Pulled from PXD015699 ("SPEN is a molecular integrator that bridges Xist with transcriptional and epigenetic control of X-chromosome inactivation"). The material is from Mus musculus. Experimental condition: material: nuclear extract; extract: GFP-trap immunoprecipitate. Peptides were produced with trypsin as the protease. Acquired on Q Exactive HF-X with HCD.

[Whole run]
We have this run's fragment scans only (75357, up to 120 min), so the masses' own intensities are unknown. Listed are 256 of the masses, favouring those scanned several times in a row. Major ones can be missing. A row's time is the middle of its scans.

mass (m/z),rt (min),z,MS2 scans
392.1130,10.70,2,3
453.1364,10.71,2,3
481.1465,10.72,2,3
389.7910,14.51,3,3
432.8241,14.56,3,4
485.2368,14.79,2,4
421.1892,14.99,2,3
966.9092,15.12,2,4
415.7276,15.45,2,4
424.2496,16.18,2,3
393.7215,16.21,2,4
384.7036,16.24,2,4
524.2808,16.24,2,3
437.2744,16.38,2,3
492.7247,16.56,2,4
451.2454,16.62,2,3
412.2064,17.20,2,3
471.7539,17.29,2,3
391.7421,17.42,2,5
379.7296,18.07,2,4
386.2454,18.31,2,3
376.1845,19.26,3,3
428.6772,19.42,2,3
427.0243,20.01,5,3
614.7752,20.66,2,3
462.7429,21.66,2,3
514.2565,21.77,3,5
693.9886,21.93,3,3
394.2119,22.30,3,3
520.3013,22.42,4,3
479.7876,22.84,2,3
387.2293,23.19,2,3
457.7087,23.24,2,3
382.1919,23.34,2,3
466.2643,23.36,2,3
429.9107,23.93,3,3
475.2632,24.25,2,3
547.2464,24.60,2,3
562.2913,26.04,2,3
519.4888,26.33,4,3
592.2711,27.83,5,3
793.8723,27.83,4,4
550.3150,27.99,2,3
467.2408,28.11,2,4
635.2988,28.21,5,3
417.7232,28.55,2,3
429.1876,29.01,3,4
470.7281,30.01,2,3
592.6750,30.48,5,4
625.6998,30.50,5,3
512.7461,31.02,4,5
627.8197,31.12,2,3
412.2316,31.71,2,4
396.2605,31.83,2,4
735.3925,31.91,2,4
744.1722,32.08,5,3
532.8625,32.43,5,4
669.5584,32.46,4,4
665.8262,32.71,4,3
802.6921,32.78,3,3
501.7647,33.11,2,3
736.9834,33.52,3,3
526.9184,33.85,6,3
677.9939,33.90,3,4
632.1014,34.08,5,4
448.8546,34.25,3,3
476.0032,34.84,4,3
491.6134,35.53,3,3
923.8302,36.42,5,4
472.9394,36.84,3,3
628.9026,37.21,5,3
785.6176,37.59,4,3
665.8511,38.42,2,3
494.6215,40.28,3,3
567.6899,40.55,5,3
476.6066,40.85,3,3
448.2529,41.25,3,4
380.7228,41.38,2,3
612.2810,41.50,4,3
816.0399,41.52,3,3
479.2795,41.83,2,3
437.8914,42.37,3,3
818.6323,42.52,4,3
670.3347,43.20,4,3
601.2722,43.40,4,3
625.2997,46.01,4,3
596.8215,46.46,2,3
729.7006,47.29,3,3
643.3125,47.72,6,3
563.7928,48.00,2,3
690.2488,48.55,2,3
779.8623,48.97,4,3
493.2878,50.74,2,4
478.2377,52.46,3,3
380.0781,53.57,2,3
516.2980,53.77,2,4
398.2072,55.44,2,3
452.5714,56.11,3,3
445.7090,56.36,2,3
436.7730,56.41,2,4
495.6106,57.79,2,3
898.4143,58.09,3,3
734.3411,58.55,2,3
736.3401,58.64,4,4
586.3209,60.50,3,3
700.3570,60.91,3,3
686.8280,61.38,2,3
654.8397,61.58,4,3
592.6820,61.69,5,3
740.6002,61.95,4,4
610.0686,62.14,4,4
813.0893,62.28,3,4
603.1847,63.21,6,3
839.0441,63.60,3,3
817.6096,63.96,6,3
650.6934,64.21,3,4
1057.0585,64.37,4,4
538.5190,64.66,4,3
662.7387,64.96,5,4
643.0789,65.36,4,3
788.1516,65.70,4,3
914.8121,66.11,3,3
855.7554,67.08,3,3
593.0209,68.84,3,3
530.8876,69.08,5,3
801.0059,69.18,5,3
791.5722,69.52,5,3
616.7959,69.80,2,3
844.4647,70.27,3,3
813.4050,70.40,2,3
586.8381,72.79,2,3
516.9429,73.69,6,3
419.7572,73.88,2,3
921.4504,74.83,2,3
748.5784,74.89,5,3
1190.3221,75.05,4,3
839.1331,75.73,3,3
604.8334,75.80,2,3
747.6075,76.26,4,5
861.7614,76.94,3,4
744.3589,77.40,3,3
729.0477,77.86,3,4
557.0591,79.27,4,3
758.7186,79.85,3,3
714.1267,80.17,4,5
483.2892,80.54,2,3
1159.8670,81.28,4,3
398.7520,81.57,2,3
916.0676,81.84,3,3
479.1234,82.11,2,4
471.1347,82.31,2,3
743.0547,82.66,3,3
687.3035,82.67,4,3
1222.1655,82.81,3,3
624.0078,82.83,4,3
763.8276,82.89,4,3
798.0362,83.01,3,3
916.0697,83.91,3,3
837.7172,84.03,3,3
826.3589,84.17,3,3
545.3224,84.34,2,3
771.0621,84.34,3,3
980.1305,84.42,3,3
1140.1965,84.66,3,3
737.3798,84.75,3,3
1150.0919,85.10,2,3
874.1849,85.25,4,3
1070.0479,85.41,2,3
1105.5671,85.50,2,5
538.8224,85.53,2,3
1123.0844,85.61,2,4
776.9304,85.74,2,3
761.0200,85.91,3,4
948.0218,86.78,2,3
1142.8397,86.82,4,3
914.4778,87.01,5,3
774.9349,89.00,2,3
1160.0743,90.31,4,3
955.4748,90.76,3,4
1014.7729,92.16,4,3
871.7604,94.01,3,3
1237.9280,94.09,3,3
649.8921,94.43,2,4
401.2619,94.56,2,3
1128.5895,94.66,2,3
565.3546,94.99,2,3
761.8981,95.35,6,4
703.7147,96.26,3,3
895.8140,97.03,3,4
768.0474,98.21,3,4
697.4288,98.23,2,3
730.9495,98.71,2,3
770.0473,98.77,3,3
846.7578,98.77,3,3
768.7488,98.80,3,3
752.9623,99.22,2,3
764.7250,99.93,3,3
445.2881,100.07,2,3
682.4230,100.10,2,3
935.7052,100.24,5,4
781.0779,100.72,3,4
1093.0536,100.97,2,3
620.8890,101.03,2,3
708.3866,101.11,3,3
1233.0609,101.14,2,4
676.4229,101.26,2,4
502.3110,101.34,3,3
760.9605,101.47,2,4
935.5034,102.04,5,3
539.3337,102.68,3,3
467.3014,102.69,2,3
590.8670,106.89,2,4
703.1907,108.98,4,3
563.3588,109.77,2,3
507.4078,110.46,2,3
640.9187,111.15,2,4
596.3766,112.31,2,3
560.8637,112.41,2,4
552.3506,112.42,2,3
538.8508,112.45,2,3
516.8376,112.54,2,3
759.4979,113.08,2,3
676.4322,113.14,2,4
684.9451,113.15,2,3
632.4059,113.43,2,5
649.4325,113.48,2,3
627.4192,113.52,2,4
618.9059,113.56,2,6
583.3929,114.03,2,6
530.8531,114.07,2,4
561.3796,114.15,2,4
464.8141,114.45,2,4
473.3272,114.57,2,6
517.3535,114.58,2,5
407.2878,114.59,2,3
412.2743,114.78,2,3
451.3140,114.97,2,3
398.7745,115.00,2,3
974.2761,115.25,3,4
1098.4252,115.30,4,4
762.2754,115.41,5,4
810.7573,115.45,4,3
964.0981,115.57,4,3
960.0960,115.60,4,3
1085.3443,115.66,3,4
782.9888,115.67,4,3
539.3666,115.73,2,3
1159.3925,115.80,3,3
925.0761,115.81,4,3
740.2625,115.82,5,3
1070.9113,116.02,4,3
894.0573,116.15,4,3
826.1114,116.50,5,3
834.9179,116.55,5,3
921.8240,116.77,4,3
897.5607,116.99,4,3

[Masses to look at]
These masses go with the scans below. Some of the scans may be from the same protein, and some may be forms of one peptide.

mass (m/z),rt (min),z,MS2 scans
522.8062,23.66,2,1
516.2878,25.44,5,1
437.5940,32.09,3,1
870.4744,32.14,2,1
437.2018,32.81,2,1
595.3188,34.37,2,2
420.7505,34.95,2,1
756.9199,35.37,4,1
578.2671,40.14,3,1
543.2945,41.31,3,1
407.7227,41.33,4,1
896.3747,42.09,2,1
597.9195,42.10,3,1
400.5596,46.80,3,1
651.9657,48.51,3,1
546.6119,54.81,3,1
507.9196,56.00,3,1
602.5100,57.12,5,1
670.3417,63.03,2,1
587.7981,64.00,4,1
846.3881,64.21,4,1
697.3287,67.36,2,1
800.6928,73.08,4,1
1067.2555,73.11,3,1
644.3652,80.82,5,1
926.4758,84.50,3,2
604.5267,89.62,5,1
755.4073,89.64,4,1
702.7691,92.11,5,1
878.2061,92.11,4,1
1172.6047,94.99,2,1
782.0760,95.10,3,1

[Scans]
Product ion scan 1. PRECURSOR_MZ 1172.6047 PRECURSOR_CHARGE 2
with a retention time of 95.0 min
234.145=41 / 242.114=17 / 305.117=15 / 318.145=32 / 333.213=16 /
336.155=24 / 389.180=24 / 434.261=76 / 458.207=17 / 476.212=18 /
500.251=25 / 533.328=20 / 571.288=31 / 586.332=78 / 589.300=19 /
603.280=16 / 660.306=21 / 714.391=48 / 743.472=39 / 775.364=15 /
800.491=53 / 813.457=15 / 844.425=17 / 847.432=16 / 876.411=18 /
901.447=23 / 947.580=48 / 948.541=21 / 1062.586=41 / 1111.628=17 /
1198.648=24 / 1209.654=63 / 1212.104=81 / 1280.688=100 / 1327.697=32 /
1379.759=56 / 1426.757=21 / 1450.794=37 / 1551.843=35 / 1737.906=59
Sequences that fit:
1. AYTASLGETAVAFDFGPLVTVSK (99%)
Peak assignments: 234.15 y_2, 318.15 b_3-H2O, 333.21 y_3, 336.16 b_3, 389.18 b_4-H2O, 434.26 y_4, 476.21 b_5-H2O, 533.33 y_5, 589.30 b_6-H2O, 743.47 y_7, 775.36 b_8-H2O, 800.49 y_8, 876.41 b_9-H2O, 1062.59 y_10, 1209.65 y_11, 1280.69 y_12, 1379.76 y_13, 1450.79 y_14, 1551.84 y_15, 1737.91 y_17

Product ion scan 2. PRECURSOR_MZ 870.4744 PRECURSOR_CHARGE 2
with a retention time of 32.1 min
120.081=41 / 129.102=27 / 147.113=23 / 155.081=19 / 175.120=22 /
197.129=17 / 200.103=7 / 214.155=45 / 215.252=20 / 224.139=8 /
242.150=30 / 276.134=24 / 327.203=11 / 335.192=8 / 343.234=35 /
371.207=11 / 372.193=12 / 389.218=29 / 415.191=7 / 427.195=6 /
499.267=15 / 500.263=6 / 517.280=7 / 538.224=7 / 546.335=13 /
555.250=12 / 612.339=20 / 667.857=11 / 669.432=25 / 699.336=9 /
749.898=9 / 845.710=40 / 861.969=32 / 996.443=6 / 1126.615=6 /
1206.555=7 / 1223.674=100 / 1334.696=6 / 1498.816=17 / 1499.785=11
Sequences that fit:
1. QIFQPSNQQPTKPVK (99%)
Peak assignments: 120.08 imm(F), 129.10 y_1-H2O, 147.11 y_1, 197.13 int PV, 214.16 a_2, 224.14 b_2-H2O, 242.15 b_2, 276.13 int FQ, 327.20 int PTK, 343.23 y_3, 371.21 b_3-H2O, 372.19 b_3-NH3, 389.22 b_3, 427.20 int QPSN, 499.27 b_4-H2O, 517.28 b_4, 555.25 int PSNQQ, 612.34 y_11²⁺, 667.86 y_12-NH3²⁺, 669.43 y_6, 749.90 y_13²⁺, 861.97 p-NH3²⁺, 1126.62 y_10, 1223.67 y_11, 1334.70 y_12-NH3, 1498.82 y_13

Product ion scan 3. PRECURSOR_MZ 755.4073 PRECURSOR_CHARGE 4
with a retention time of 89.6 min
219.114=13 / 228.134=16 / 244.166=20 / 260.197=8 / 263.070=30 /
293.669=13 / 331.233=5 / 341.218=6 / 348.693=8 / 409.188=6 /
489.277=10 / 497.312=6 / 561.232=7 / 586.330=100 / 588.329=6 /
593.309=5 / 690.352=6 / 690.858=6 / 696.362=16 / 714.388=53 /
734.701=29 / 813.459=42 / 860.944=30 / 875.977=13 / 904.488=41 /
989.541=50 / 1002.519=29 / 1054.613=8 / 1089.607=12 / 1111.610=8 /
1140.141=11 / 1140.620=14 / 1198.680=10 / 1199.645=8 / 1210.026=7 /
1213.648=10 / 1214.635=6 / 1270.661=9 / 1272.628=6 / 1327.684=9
Sequences that fit:
1. FAINFFTSIGLGGLTDELREHLKNTPK (90%)
Peak assignments: 219.11 b_2, 228.13 int GLG, 244.17 y_2, 341.22 int IGLG, 409.19 int NFF, 593.31 b_5, 875.98 y_15²⁺, 904.49 y_16²⁺, 989.54 y_18²⁺, 1089.61 y_20²⁺, 1213.65 y_22²⁺

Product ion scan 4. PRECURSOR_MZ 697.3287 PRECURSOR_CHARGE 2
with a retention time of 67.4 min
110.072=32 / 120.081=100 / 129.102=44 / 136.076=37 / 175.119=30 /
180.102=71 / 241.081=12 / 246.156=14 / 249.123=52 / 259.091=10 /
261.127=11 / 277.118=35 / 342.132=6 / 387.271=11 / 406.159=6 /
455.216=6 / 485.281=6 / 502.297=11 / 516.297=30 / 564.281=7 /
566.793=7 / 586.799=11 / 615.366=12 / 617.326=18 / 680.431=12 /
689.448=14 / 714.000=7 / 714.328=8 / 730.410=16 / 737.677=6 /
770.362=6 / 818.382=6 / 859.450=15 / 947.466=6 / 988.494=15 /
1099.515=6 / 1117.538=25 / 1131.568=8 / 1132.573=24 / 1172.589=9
Sequences that fit:
1. FEEEELDDVLR (99%)
Peak assignments: 120.08 imm(F), 175.12 y_1, 241.08 int EE-H2O, 249.12 a_2, 259.09 int EE, 277.12 b_2, 387.27 y_3, 406.16 b_3, 502.30 y_4, 617.33 y_5, 730.41 y_6, 859.45 y_7, 988.49 y_8, 1117.54 y_9

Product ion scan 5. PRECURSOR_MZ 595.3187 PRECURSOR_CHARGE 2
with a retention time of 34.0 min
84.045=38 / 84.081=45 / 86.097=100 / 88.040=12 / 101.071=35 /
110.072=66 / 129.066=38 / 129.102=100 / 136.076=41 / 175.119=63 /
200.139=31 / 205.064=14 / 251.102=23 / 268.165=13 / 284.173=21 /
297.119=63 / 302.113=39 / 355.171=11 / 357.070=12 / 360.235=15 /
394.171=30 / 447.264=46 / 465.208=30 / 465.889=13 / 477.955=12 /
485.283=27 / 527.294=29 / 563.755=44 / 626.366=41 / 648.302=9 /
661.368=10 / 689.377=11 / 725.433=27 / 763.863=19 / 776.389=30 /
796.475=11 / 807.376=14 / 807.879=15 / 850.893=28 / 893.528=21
Sequences that fit:
1. [Gln->pyro-Glu]-QGQPAVVSGVHK (99%)
Peak assignments: 84.05 a_1, 84.08 imm(K-NH3), 101.07 imm(Q), 110.07 imm(H), 129.10 y_1-H2O, 268.17 int PAV, 284.17 y_2, 297.12 b_3, 394.17 b_4, 447.26 y_9²⁺, 465.21 b_5, 527.29 y_5, 626.37 y_6, 725.43 y_7, 796.48 y_8, 893.53 y_9

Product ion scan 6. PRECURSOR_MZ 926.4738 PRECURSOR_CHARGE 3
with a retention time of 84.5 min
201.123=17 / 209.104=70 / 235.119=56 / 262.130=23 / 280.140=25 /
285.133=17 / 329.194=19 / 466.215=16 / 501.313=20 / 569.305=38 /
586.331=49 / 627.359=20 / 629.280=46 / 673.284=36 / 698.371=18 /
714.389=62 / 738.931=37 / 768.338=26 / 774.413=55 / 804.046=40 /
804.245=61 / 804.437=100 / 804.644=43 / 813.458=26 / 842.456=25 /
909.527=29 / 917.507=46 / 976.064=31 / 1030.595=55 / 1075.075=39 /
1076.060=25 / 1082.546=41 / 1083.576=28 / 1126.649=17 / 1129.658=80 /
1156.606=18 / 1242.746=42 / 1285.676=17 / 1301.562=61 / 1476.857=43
Sequences that fit:
1. HAAWYPSEMLDPHIVLLTSDNVIR (90%)
Peak assignments: 209.10 b_2, 235.12 int PH, 262.13 b_3-H2O, 280.14 b_3, 466.22 b_4, 501.31 y_4, 629.28 b_5, 673.28 int PSEMLD, 738.93 y_13²⁺, 768.34 b_13²⁺, 804.44 y_7, 917.51 y_8, 1030.60 y_9, 1075.08 y_19²⁺, 1129.66 y_10, 1156.61 y_20²⁺, 1242.75 y_11, 1301.56 b_11, 1476.86 y_13

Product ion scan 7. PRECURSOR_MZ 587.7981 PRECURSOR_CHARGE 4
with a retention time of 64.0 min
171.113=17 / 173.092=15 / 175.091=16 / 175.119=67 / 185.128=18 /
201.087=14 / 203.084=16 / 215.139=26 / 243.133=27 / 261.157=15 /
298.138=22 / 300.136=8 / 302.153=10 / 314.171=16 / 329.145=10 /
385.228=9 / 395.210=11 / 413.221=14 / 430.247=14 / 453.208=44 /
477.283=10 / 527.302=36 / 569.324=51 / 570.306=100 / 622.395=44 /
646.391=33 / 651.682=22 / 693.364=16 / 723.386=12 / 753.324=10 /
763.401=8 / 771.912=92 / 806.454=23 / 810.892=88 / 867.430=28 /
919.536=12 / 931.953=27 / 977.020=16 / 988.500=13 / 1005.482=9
Sequences that fit:
1. GLMALELPQRWGKDSEFEGGK (90%)
Peak assignments: 171.11 b_2, 261.16 y_3, 302.15 b_3, 810.89 y_14²⁺, 867.43 y_15²⁺, 931.95 y_16²⁺, 988.50 y_17²⁺

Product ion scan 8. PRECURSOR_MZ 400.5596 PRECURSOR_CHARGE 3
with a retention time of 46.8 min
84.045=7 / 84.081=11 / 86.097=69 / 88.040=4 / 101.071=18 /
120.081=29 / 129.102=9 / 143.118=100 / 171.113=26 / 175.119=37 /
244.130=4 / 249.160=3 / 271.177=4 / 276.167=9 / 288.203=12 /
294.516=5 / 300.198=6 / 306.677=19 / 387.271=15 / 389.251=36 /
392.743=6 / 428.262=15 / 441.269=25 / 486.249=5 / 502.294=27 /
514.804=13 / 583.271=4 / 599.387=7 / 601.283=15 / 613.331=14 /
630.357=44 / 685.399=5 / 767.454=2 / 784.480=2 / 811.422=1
Sequences that fit:
1. KDELDPLLTR (99%)
Peak assignments: 84.05 imm(E-H2O), 84.08 imm(K-NH3), 86.10 imm(L/I), 88.04 imm(D), 175.12 y_1, 244.13 b_2, 276.17 y_2, 300.20 y_5²⁺, 389.25 y_3, 583.27 b_5-H2O, 599.39 y_5, 601.28 b_5, 811.42 b_7

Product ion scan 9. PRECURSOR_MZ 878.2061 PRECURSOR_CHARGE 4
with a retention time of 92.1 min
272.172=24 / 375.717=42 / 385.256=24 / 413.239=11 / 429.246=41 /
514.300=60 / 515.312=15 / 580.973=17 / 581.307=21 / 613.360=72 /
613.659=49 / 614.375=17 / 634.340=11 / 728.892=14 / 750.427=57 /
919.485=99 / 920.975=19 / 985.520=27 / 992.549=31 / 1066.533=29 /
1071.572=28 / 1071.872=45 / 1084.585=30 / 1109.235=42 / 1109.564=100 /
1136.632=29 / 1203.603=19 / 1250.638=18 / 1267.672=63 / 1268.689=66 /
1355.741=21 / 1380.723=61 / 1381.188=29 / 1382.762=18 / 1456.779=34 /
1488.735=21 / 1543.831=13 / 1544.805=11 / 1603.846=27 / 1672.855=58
Sequences that fit:
1. AILDIERPDLMIYEPHFTYSLLEHVELPR (99%)
Peak assignments: 272.17 y_2, 375.72 y_6²⁺, 385.26 y_3, 413.24 b_4, 514.30 y_4, 580.97 y_14³⁺, 581.31 y_14³⁺ iso1, 613.36 y_5, 634.34 b_11²⁺, 728.89 y_12²⁺, 750.43 y_6, 919.49 y_15²⁺, 992.55 y_8, 1109.24 y_27³⁺, 1109.56 y_27³⁺ iso1, 1136.63 b_10, 1250.64 b_11-NH3, 1267.67 b_11, 1355.74 y_11, 1456.78 y_12, 1543.83 b_13, 1603.85 y_13, 1672.86 b_14

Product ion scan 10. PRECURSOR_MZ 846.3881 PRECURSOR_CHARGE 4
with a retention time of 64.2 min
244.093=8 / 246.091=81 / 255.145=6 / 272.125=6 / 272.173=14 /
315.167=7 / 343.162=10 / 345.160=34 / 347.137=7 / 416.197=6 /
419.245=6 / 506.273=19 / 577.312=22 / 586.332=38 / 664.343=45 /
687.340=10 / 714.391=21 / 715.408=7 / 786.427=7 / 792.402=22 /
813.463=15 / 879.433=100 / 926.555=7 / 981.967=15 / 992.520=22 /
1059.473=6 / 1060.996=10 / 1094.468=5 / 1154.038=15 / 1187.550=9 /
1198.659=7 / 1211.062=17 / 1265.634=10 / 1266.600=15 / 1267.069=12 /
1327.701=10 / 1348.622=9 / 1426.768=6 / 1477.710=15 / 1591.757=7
Sequences that fit:
1. MNVAGDVFQNGESAPHHNPDSWISQSASFPR (99%)
Peak assignments: 244.09 int AGD, 246.09 b_2, 255.15 y_2-NH3, 272.13 int GDV, 272.17 y_2, 343.16 int VAGD, 345.16 b_3, 416.20 b_4, 419.25 y_3, 506.27 y_4, 577.31 y_5, 664.34 y_6, 792.40 y_7, 879.43 y_8, 981.97 y_17²⁺, 992.52 y_9, 1061.00 y_19²⁺, 1094.47 b_21-NH3²⁺, 1154.04 y_21²⁺, 1211.06 y_22²⁺, 1265.63 y_11, 1348.62 y_24²⁺, 1477.71 y_13, 1591.76 y_14

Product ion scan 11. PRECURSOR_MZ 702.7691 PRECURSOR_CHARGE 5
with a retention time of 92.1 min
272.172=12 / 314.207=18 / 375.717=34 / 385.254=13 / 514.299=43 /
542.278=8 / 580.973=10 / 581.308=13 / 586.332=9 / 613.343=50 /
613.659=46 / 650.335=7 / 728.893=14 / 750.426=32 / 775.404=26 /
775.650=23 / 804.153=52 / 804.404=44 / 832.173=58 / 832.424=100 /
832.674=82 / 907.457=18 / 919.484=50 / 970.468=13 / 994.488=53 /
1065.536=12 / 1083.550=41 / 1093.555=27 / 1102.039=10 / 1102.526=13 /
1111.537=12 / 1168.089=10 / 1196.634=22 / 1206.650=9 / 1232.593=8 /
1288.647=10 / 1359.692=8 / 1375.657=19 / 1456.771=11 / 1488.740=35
Same neutral mass as scan 9, at another charge and at about the same time. Shared peaks include scan 9's y_3, y_4, y_6, y_6²⁺, y_12, y_12²⁺, y_14³⁺ and y_15²⁺.
Sequences that fit:
1. AILDIERPDLMIYEPHFTYSLLEHVELPR (90%)
Peak assignments: 272.17 y_2, 314.21 int SLL, 375.72 y_6²⁺, 385.25 y_3, 514.30 y_4, 580.97 y_14³⁺, 581.31 y_14³⁺ iso1, 728.89 y_12²⁺, 750.43 y_6, 919.48 y_15²⁺, 1065.54 y_17²⁺, 1456.77 y_12

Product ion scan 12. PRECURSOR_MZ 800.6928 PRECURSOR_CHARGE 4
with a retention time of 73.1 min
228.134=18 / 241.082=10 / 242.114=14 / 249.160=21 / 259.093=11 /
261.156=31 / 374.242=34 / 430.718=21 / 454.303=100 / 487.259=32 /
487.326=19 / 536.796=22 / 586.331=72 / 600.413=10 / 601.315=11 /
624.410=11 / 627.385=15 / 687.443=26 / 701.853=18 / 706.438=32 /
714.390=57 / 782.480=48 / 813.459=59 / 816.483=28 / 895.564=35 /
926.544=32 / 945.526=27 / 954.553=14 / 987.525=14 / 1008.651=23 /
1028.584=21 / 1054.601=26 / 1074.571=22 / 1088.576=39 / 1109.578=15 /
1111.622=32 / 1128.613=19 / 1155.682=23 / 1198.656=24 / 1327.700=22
Sequences that fit:
1. IYSLREPQTPTKVIVLSEAEEESLILNK (90%)
Peak assignments: 249.16 a_2, 261.16 y_2, 374.24 y_3, 454.30 int LILN, 487.33 y_4, 600.41 y_5, 687.44 y_6, 813.46 y_22³⁺, 816.48 y_7, 945.53 y_8, 954.55 b_17-H2O²⁺, 987.53 b_8, 1054.60 b_19-H2O²⁺, 1074.57 y_9, 1088.58 b_9

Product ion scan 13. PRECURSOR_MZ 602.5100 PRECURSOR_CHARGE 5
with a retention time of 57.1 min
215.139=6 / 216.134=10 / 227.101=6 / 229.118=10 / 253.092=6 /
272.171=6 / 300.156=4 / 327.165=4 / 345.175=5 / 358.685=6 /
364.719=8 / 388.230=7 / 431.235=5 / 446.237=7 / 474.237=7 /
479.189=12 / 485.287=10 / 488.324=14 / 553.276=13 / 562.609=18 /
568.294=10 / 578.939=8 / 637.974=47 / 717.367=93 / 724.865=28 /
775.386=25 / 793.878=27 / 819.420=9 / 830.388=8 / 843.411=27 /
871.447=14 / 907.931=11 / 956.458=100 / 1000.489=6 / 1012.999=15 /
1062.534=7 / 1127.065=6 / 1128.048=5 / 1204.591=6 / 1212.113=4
Sequences that fit:
1. ISKEQGLEVLPEHDPIRDQSWYVNR (90%)
Peak assignments: 216.13 int SK, 227.10 int PE, 229.12 int EV, 253.09 int HD, 300.16 int GLE, 327.17 int SKE-H2O, 345.18 int SKE, 388.23 y_3, 479.19 int PEHD, 562.61 y_13³⁺, 637.97 y_15³⁺, 717.37 y_11²⁺, 843.41 y_13²⁺, 907.93 y_14²⁺, 956.46 y_15²⁺, 1013.00 y_16²⁺, 1062.53 y_17²⁺, 1127.07 y_18²⁺, 1212.11 y_20²⁺

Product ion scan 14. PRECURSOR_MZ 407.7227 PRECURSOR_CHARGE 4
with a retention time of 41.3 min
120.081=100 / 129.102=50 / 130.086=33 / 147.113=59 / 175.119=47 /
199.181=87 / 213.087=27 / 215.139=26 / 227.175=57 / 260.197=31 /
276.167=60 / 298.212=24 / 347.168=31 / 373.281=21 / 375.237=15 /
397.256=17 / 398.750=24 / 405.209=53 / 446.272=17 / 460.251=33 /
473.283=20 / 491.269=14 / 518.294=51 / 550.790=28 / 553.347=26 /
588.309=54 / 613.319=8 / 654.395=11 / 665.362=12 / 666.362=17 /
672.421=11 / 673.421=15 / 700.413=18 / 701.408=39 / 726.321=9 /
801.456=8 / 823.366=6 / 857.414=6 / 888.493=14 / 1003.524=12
Sequences that fit:
1. ILAETPDSFEKHIK (99%)
Peak assignments: 120.08 imm(F), 129.10 y_1-H2O, 130.09 y_1-NH3, 147.11 y_1, 199.18 a_2, 213.09 int PD, 227.18 b_2, 260.20 y_2, 298.21 b_3, 397.26 y_3, 550.79 y_9²⁺, 654.40 y_5, 801.46 y_6, 888.49 y_7, 1003.52 y_8

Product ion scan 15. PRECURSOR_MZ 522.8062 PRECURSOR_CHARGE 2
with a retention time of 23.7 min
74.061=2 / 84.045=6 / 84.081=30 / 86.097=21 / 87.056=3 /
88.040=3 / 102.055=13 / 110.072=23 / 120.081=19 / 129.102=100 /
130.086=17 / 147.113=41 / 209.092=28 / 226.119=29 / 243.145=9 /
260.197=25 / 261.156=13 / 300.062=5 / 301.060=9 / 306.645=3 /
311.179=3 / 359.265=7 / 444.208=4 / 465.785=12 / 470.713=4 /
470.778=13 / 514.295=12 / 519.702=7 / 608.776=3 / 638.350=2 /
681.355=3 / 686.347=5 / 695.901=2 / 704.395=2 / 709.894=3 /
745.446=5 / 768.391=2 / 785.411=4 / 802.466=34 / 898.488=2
Sequences that fit:
1. NKGGETVVLK (99%)
Peak assignments: 74.06 imm(T), 84.05 imm(E-H2O), 84.08 imm(K-NH3), 86.10 imm(L/I), 87.06 a_1, 102.06 imm(E), 129.10 y_1-H2O, 130.09 y_1-NH3, 147.11 y_1, 226.12 b_2-NH3, 243.15 b_2, 260.20 y_2, 359.27 y_3, 465.79 y_9²⁺, 514.30 p-NH3²⁺, 686.35 b_7, 745.45 y_7, 768.39 b_8-NH3, 785.41 b_8, 802.47 y_8

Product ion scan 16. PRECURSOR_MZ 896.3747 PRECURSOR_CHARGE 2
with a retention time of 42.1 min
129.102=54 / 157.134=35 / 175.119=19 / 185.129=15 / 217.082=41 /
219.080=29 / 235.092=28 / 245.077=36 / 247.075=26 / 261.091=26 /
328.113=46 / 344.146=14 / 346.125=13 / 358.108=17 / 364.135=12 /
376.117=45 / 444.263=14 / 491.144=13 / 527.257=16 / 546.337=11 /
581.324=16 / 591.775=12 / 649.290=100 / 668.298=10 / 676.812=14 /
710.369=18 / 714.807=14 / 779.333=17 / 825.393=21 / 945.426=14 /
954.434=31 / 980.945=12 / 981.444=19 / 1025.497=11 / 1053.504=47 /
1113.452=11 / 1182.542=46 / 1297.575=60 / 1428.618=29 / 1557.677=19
Sequences that fit:
1. ALKMHEDEVEDMEDT (99%)
Peak assignments: 157.13 a_2, 185.13 b_2, 217.08 y_2-H2O, 219.08 int DM-CO, 235.09 y_2, 245.08 int ED, 247.08 int DM, 261.09 int ME, 344.15 int DEV, 346.13 y_3-H2O, 358.11 int EDM-H2O, 364.14 y_3, 376.12 int EDM, 444.26 b_4, 491.14 int DMED, 527.26 b_9²⁺, 581.32 b_5, 591.78 b_10²⁺, 649.29 b_11²⁺, 710.37 b_6, 714.81 b_12²⁺, 779.33 b_13²⁺, 825.39 b_7, 954.43 b_8, 1053.50 b_9, 1182.54 b_10, 1297.58 b_11, 1428.62 b_12, 1557.68 b_13

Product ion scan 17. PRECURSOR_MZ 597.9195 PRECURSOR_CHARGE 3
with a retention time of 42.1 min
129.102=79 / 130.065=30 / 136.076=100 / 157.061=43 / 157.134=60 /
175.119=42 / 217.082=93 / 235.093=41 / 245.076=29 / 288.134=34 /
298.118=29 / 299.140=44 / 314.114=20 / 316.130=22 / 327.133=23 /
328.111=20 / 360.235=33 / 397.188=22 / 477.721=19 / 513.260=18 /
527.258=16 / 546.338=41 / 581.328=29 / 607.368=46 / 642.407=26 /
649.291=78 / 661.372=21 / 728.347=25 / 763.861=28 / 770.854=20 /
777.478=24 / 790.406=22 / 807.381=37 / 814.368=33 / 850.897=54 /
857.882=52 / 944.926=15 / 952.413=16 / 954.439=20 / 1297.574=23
The same neutral mass as scan 16, in a different charge state and at about the same time. The peaks in common include that scan's b_5, b_8, b_9²⁺, b_11, b_11²⁺ and y_2.
Sequences that fit:
1. ALKMHEDEVEDMEDT (90%)
Peak assignments: 157.13 a_2, 217.08 y_2-H2O, 235.09 y_2, 477.72 b_8²⁺, 527.26 b_9²⁺, 581.33 b_5, 649.29 b_11²⁺, 807.38 b_7-H2O, 954.44 b_8, 1297.57 b_11

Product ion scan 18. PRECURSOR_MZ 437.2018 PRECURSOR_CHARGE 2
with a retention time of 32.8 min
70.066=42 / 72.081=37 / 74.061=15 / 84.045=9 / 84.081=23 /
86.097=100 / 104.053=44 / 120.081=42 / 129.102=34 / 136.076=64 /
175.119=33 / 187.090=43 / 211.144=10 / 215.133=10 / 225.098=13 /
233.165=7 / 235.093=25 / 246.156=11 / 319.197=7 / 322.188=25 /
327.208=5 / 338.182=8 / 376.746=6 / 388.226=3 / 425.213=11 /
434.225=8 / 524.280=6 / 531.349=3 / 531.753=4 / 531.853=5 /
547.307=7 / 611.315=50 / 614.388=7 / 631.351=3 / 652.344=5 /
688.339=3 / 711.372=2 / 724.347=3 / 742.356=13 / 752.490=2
Sequences that fit:
1. MMSVYSR (98%)
Peak assignments: 72.08 imm(V), 104.05 imm(M), 136.08 imm(Y), 175.12 y_1, 235.09 a_2, 425.21 y_3, 524.28 y_4, 611.32 y_5, 724.35 y_6-H2O, 742.36 y_6
Looks chimeric with: SHLGTTYLDTAK [z=3] - 225.10 b_2, 319.20 y_3, 338.18 b_3, 434.23 y_4, 547.31 y_5

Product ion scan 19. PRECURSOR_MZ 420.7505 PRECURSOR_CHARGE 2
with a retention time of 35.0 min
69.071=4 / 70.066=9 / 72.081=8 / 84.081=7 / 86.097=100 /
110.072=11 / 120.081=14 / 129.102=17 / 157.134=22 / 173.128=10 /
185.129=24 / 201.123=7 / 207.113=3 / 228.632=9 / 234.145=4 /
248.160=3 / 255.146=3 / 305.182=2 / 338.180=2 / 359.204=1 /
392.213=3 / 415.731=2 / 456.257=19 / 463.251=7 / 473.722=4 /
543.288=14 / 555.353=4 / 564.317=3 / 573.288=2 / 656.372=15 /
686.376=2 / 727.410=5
Sequences that fit:
1. LALSPSPR (99%)
Peak assignments: 70.07 imm(P), 86.10 imm(L/I), 157.13 a_2, 173.13 int LS-CO, 185.13 b_2, 201.12 int LS, 228.63 y_4²⁺, 255.15 y_2-NH3, 359.20 y_3, 456.26 y_4, 543.29 y_5, 656.37 y_6, 727.41 y_7
Looks chimeric with: VKETDILASASK [z=3] - 234.15 y_2, 305.18 y_3, 392.21 y_4, 463.25 y_5, 573.29 b_5, 686.38 b_6

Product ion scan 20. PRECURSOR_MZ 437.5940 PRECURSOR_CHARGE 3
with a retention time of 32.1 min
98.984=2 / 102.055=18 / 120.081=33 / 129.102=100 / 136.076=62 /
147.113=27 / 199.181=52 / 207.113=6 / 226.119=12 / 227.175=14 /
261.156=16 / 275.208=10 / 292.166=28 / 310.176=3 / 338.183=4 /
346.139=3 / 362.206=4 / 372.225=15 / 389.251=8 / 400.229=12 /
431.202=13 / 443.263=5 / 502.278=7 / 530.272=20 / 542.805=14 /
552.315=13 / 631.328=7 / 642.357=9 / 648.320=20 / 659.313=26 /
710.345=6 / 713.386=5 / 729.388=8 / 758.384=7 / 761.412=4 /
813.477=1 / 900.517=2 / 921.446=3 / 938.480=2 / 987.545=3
Sequences that fit:
1. ILPSSKELAPQK (99%)
Peak assignments: 102.06 imm(E), 129.10 y_1-H2O, 147.11 y_1, 199.18 a_2, 227.18 b_2, 362.21 y_10³⁺, 372.23 y_3, 443.26 y_4, 542.81 y_10²⁺, 813.48 y_7, 900.52 y_8, 987.55 y_9

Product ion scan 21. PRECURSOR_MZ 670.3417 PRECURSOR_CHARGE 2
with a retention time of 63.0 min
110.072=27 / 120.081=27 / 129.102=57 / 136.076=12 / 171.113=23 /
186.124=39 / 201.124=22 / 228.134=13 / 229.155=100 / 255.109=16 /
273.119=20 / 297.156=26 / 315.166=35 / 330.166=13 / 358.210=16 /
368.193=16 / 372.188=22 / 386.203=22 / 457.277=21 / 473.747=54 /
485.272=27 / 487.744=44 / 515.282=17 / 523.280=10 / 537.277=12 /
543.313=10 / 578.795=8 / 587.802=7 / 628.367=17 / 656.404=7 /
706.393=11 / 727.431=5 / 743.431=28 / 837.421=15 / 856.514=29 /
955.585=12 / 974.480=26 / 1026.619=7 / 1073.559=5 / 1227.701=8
Sequences that fit:
1. [Gln->pyro-Glu]-QINDIRNHVTF (90%)
Peak assignments: 110.07 imm(H), 120.08 imm(F), 487.74 b_8²⁺, 537.28 b_9²⁺, 578.80 b_10-H2O²⁺, 587.80 b_10²⁺, 837.42 b_7, 974.48 b_8, 1073.56 b_9
Looks chimeric with: LGGSAVISLEGKPL [z=2] - 171.11 b_2, 228.13 b_3, 229.16 y_2, 315.17 b_4, 386.20 b_5, 485.27 b_6, 543.31 y_5, 743.43 y_7, 856.51 y_8, 955.59 y_9, 1026.62 y_10, 1227.70 y_13

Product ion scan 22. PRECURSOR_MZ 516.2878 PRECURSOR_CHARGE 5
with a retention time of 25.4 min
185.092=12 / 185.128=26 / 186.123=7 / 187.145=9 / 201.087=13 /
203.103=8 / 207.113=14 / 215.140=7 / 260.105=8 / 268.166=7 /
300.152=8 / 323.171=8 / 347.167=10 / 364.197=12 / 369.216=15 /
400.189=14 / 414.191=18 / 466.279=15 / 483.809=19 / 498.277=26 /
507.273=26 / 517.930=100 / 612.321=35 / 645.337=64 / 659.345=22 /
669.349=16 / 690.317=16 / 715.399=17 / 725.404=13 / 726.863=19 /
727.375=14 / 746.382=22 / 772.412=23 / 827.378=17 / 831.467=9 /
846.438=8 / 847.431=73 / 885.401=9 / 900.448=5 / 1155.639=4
Sequences that fit: unassigned

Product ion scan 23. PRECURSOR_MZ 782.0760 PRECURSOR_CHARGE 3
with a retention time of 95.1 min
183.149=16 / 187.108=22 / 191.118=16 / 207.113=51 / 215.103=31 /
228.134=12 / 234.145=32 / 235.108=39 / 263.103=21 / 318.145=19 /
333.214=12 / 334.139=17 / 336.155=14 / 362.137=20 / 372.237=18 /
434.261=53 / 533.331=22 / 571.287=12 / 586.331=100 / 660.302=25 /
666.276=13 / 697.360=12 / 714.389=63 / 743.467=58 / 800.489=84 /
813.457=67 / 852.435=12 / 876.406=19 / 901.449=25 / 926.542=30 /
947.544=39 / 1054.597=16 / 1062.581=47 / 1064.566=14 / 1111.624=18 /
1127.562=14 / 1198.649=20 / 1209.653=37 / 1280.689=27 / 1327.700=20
The same neutral mass as scan 1, at another charge and at about the same time. The peaks in common include scan 1's y_3, y_4, y_5, y_7, y_8, y_10, y_11 and y_12.
Sequences that fit:
1. AYTASLGETAVAFDFGPLVTVSK (99%)
Peak assignments: 187.11 int VS, 207.11 a_2, 234.15 y_2, 235.11 b_2, 263.10 int FD, 318.15 b_3-H2O, 333.21 y_3, 334.14 int AFD, 336.16 b_3, 372.24 y_7²⁺, 434.26 y_4, 533.33 y_5, 743.47 y_7, 800.49 y_8, 876.41 b_9-H2O, 1062.58 y_10, 1209.65 y_11, 1280.69 y_12

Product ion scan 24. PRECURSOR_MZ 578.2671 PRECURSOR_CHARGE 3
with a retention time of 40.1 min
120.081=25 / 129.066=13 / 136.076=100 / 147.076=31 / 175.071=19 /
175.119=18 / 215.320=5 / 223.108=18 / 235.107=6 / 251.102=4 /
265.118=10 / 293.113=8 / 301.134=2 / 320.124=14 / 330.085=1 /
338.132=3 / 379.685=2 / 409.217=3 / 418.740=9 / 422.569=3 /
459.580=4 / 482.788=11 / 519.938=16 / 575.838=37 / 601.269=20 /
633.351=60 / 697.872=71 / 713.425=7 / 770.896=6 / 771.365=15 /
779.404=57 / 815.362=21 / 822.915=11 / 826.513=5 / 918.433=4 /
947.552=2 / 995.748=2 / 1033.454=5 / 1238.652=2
Sequences that fit:
1. NRTNDVDFSSSTFSR (90%)
Peak assignments: 120.08 imm(F), 175.12 y_1, 235.11 b_4-NH3²⁺, 301.13 b_5²⁺, 409.22 y_3, 601.27 b_5, 771.37 y_7, 815.36 b_7, 918.43 y_8, 1033.45 y_9

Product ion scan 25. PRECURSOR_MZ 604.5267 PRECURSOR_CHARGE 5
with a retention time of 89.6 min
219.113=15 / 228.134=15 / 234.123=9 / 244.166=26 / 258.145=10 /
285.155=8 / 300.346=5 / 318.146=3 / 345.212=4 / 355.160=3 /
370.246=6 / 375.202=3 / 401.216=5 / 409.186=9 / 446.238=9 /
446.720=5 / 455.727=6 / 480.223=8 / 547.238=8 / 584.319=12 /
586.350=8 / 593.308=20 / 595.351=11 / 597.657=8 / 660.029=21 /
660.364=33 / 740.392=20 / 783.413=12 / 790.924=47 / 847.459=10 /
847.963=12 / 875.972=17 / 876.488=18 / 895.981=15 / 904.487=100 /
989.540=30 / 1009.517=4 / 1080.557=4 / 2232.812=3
Same neutral mass as scan 3, at another charge and at about the same time. Shared peaks include that scan's b_2, b_5, y_2, y_15²⁺, y_16²⁺ and y_18²⁺.
Sequences that fit:
1. FAINFFTSIGLGGLTDELREHLKNTPK (90%)
Peak assignments: 219.11 b_2, 228.13 int IN, 244.17 y_2, 258.15 int SIG, 285.16 int GLGG, 345.21 y_3, 375.20 int INF, 409.19 int NFF, 446.24 b_4, 584.32 y_15³⁺, 593.31 b_5, 660.03 y_18³⁺, 660.36 y_18³⁺ iso1, 740.39 y_12²⁺, 790.92 y_13²⁺, 847.46 y_14²⁺, 847.96 y_14²⁺ iso1, 875.97 y_15²⁺, 895.98 y_16-NH3²⁺, 904.49 y_16²⁺, 989.54 y_18²⁺, 1080.56 b_10-H2O

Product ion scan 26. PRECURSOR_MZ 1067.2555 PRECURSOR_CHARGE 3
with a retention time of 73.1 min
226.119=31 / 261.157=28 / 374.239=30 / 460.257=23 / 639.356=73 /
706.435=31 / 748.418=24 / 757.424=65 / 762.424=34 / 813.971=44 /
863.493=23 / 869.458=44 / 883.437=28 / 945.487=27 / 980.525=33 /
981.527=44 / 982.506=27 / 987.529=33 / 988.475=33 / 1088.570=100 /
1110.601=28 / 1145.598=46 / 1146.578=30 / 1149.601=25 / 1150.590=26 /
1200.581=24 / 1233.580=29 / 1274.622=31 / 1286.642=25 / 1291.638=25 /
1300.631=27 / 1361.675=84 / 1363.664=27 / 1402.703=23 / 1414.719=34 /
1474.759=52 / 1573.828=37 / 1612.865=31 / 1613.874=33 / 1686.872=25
The same neutral mass as scan 12, in a different charge state and at about the same time. Recurring here: that scan's b_8, b_9, y_2 and y_3.
Sequences that fit:
1. IYSLREPQTPTKVIVLSEAEEESLILNK (90%)
Peak assignments: 226.12 int PQ, 261.16 y_2, 374.24 y_3, 748.42 b_13-H2O²⁺, 757.42 b_13²⁺, 762.42 b_6, 813.97 b_14²⁺, 863.49 b_15²⁺, 987.53 b_8, 1088.57 b_9, 1145.60 y_10, 1274.62 y_11, 1361.68 y_12, 1474.76 y_13, 1573.83 y_14

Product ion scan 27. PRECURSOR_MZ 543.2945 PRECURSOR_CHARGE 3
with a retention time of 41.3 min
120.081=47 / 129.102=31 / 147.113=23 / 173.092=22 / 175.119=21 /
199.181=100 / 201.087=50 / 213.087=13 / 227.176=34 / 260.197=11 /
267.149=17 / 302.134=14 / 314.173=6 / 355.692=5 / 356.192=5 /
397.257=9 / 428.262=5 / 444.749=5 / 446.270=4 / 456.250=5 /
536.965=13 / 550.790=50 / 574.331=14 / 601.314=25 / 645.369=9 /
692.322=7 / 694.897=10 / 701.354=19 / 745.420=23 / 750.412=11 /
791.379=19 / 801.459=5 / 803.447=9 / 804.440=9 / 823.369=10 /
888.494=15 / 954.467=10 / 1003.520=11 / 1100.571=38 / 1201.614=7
The same neutral mass as scan 14, in a different charge state and at about the same time. Recurring here: scan 14's b_2, y_1, y_2, y_3, y_6, y_7, y_8 and y_9²⁺.
Sequences that fit:
1. ILAETPDSFEKHIK (99%)
Peak assignments: 120.08 imm(F), 129.10 y_1-H2O, 147.11 y_1, 173.09 int AE-CO, 199.18 a_2, 201.09 int AE, 213.09 int PD, 227.18 b_2, 260.20 y_2, 302.13 int AET, 314.17 int LAE, 397.26 y_3, 444.75 y_7²⁺, 550.79 y_9²⁺, 601.31 y_10²⁺, 701.35 y_12²⁺, 801.46 y_6, 888.49 y_7, 1003.52 y_8, 1100.57 y_9, 1201.61 y_10

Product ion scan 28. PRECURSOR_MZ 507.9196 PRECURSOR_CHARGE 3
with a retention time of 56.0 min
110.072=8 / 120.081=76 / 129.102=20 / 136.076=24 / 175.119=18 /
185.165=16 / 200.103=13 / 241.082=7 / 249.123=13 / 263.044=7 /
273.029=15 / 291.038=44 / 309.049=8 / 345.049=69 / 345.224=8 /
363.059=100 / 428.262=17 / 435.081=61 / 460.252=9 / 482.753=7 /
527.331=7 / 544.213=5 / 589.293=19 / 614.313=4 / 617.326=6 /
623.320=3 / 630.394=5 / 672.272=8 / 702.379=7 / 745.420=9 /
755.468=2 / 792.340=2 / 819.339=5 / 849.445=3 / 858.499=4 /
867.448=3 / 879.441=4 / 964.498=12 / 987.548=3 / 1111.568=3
Compared with scan 4, the neutral mass is about 128.09 Da heavier. Shifted by that mass: that scan's y_4 to 630.39 (y_5 here), y_5 to 745.42 (y_6 here), y_6 to 858.50 (y_7 here), y_7 to 987.55 (y_8 here).
Sequences that fit:
1. FEEEELDDVLRK (90%)
Peak assignments: 120.08 imm(F), 129.10 y_1-H2O, 249.12 a_2, 614.31 y_10-H2O²⁺, 623.32 y_10²⁺, 630.39 y_5, 745.42 y_6, 858.50 y_7, 987.55 y_8

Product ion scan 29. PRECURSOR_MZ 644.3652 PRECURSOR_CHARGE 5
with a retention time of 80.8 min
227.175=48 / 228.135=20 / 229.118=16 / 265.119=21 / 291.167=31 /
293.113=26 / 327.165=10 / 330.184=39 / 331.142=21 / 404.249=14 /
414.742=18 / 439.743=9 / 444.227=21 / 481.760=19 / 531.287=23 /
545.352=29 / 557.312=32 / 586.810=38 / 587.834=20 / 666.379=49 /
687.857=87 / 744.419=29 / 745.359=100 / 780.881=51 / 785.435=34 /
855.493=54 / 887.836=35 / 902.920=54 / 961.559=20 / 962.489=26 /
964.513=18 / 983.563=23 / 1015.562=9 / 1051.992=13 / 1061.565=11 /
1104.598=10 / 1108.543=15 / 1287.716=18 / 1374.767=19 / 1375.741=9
Sequences that fit:
1. LLCINPPLFEIHQVLLSPTQHHVALIGSK (90%)
Peak assignments: 227.18 b_2, 291.17 y_3, 327.17 int PTQ, 330.18 b_3, 331.14 int CIN, 404.25 y_4, 444.23 int LCIN, 557.31 b_5, 744.42 y_14²⁺, 785.44 y_21³⁺, 855.49 y_23³⁺, 887.84 y_24³⁺, 961.56 y_9, 1287.72 y_12

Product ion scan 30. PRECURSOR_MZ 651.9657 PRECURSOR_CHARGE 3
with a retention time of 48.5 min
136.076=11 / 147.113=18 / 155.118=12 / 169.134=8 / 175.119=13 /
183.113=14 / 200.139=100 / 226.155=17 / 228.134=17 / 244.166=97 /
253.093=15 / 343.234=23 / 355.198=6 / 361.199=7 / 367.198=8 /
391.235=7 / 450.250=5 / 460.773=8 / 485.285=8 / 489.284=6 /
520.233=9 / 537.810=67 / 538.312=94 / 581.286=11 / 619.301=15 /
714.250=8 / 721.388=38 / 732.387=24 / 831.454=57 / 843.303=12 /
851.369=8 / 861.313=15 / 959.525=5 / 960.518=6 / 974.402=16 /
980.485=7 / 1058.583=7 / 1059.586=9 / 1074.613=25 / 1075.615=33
Sequences that fit:
1. DHMQDSFLMQPEKYGK (90%)
Peak assignments: 136.08 imm(Y), 147.11 y_1, 253.09 b_2, 361.20 y_6²⁺, 367.20 y_3, 714.25 b_6, 721.39 y_6, 843.30 b_7-H2O, 861.31 b_7, 974.40 b_8, 980.49 y_8

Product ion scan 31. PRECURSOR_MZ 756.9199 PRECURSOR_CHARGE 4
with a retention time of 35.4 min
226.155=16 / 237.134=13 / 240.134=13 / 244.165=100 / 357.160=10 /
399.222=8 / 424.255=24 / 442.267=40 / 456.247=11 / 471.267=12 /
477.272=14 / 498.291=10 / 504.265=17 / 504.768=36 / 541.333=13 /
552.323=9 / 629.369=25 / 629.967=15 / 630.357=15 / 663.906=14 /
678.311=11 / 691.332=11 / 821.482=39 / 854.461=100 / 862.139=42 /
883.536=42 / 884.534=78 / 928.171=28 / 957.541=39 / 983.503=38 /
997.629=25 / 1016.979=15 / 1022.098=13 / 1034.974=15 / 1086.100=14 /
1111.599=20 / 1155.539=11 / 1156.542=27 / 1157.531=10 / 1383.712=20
Sequences that fit: unknown

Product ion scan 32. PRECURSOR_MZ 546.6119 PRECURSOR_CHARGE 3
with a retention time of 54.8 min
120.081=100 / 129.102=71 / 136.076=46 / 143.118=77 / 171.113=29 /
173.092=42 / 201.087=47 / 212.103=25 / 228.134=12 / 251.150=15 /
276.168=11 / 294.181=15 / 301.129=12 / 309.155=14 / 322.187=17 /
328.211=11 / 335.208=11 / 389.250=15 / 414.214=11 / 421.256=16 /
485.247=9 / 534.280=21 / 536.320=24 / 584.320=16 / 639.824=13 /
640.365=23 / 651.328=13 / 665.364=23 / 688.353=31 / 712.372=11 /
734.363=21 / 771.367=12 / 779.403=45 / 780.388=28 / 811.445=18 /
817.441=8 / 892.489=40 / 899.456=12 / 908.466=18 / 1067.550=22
Sequences that fit:
1. AVTEETVKEFMTPR (60%)
2. something else (40%)
Peak assignments: 120.08 imm(F), 143.12 a_2, 171.11 b_2, 485.25 b_9-H2O²⁺, 651.33 y_5, 734.36 y_12²⁺, 908.47 y_7
Looks chimeric with: VAIHYINPPNPAKDNFTFK [z=4] - 294.18 y_2, 421.26 b_4, 584.32 b_5, 771.37 y_6, 811.45 b_7, 899.46 y_7, 1067.55 y_9

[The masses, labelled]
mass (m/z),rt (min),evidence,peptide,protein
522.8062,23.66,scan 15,NKGGETVVLK,Jmjd1c
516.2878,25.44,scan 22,unlabelled,-
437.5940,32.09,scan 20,ILPSSKELAPQK,Zmym2
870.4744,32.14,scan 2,QIFQPSNQQPTKPVK,Zmym2 (or a close relative)
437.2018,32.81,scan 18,MMSVYSR,Ints7
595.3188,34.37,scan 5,[Gln->pyro-Glu]-QGQPAVVSGVHK,Jmjd1c
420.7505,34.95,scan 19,LALSPSPR,Ints7
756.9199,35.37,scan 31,unlabelled,-
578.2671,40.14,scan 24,NRTNDVDFSSSTFSR,Zmym2
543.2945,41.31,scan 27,ILAETPDSFEKHIK,Nup88
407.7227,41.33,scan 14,ILAETPDSFEKHIK,Nup88
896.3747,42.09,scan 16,ALKMHEDEVEDMEDT,Jmjd1c
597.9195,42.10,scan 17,ALKMHEDEVEDMEDT,Jmjd1c
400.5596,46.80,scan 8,KDELDPLLTR,Cwc22
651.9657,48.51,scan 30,DHMQDSFLMQPEKYGK,Zmym2
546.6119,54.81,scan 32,AVTEETVKEFMTPR (uncertain),"Wars1, if the peptide is right"
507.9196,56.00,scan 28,FEEEELDDVLRK,Jmjd1c
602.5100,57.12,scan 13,ISKEQGLEVLPEHDPIRDQSWYVNR,Jmjd1c
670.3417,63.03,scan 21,[Gln->pyro-Glu]-QINDIRNHVTF,Nup88
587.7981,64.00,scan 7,GLMALELPQRWGKDSEFEGGK,Nup88
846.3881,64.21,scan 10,MNVAGDVFQNGESAPHHNPDSWISQSASFPR,Zmym2
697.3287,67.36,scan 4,FEEEELDDVLR,Jmjd1c
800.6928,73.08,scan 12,IYSLREPQTPTKVIVLSEAEEESLILNK,Nup88
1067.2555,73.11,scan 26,IYSLREPQTPTKVIVLSEAEEESLILNK,Nup88
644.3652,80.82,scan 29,LLCINPPLFEIHQVLLSPTQHHVALIGSK,Nup88
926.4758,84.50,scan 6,HAAWYPSEMLDPHIVLLTSDNVIR,Nup88
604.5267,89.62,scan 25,FAINFFTSIGLGGLTDELREHLKNTPK,Cwc22
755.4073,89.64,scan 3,FAINFFTSIGLGGLTDELREHLKNTPK,Cwc22
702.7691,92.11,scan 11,AILDIERPDLMIYEPHFTYSLLEHVELPR,Dmtn
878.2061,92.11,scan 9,AILDIERPDLMIYEPHFTYSLLEHVELPR,Dmtn
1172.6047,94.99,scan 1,AYTASLGETAVAFDFGPLVTVSK,Nup88
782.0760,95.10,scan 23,AYTASLGETAVAFDFGPLVTVSK,Nup88

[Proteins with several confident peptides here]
- Scans 1, 6, 7, 12, 14, 21, 23, 26, 27 and 29: 7 peptides of Nuclear pore complex protein Nup88 (Nup88, Q8CEC0). These scans cover residues 103-152, 177-228, 231-253, 522-535 and 743-753 of its 753 residues.
- Scans 2, 10, 20, 24 and 30: 5 peptides of Zinc finger MYM-type protein 2 (Zmym2, Q9CU65). These scans cover residues 99-110, 148-162, 264-294, 313-327 and 516-531 of its 1376 residues. 1 of the peptides could also come from a close relative.
- Scans 3, 8 and 25: 2 peptides of Pre-mRNA-splicing factor CWC22 homolog (Cwc22, Q8C5N3). These scans cover residues 117-126 and 625-651 of its 908 residues.
- Scans 4, 5, 13, 15, 16, 17 and 28: 6 peptides of Probable JmjC domain-containing histone demethylation protein 2C (Jmjd1c, Q69ZK6). These scans cover residues 1998-2009, 2061-2070, 2177-2188, 2219-2243 and 2336-2350 of its 2350 residues.
- Scans 18 and 19: 2 peptides of Integrator complex subunit 7 (Ints7, Q7TQK1). These scans cover residues 748-754 and 806-813 of its 966 residues.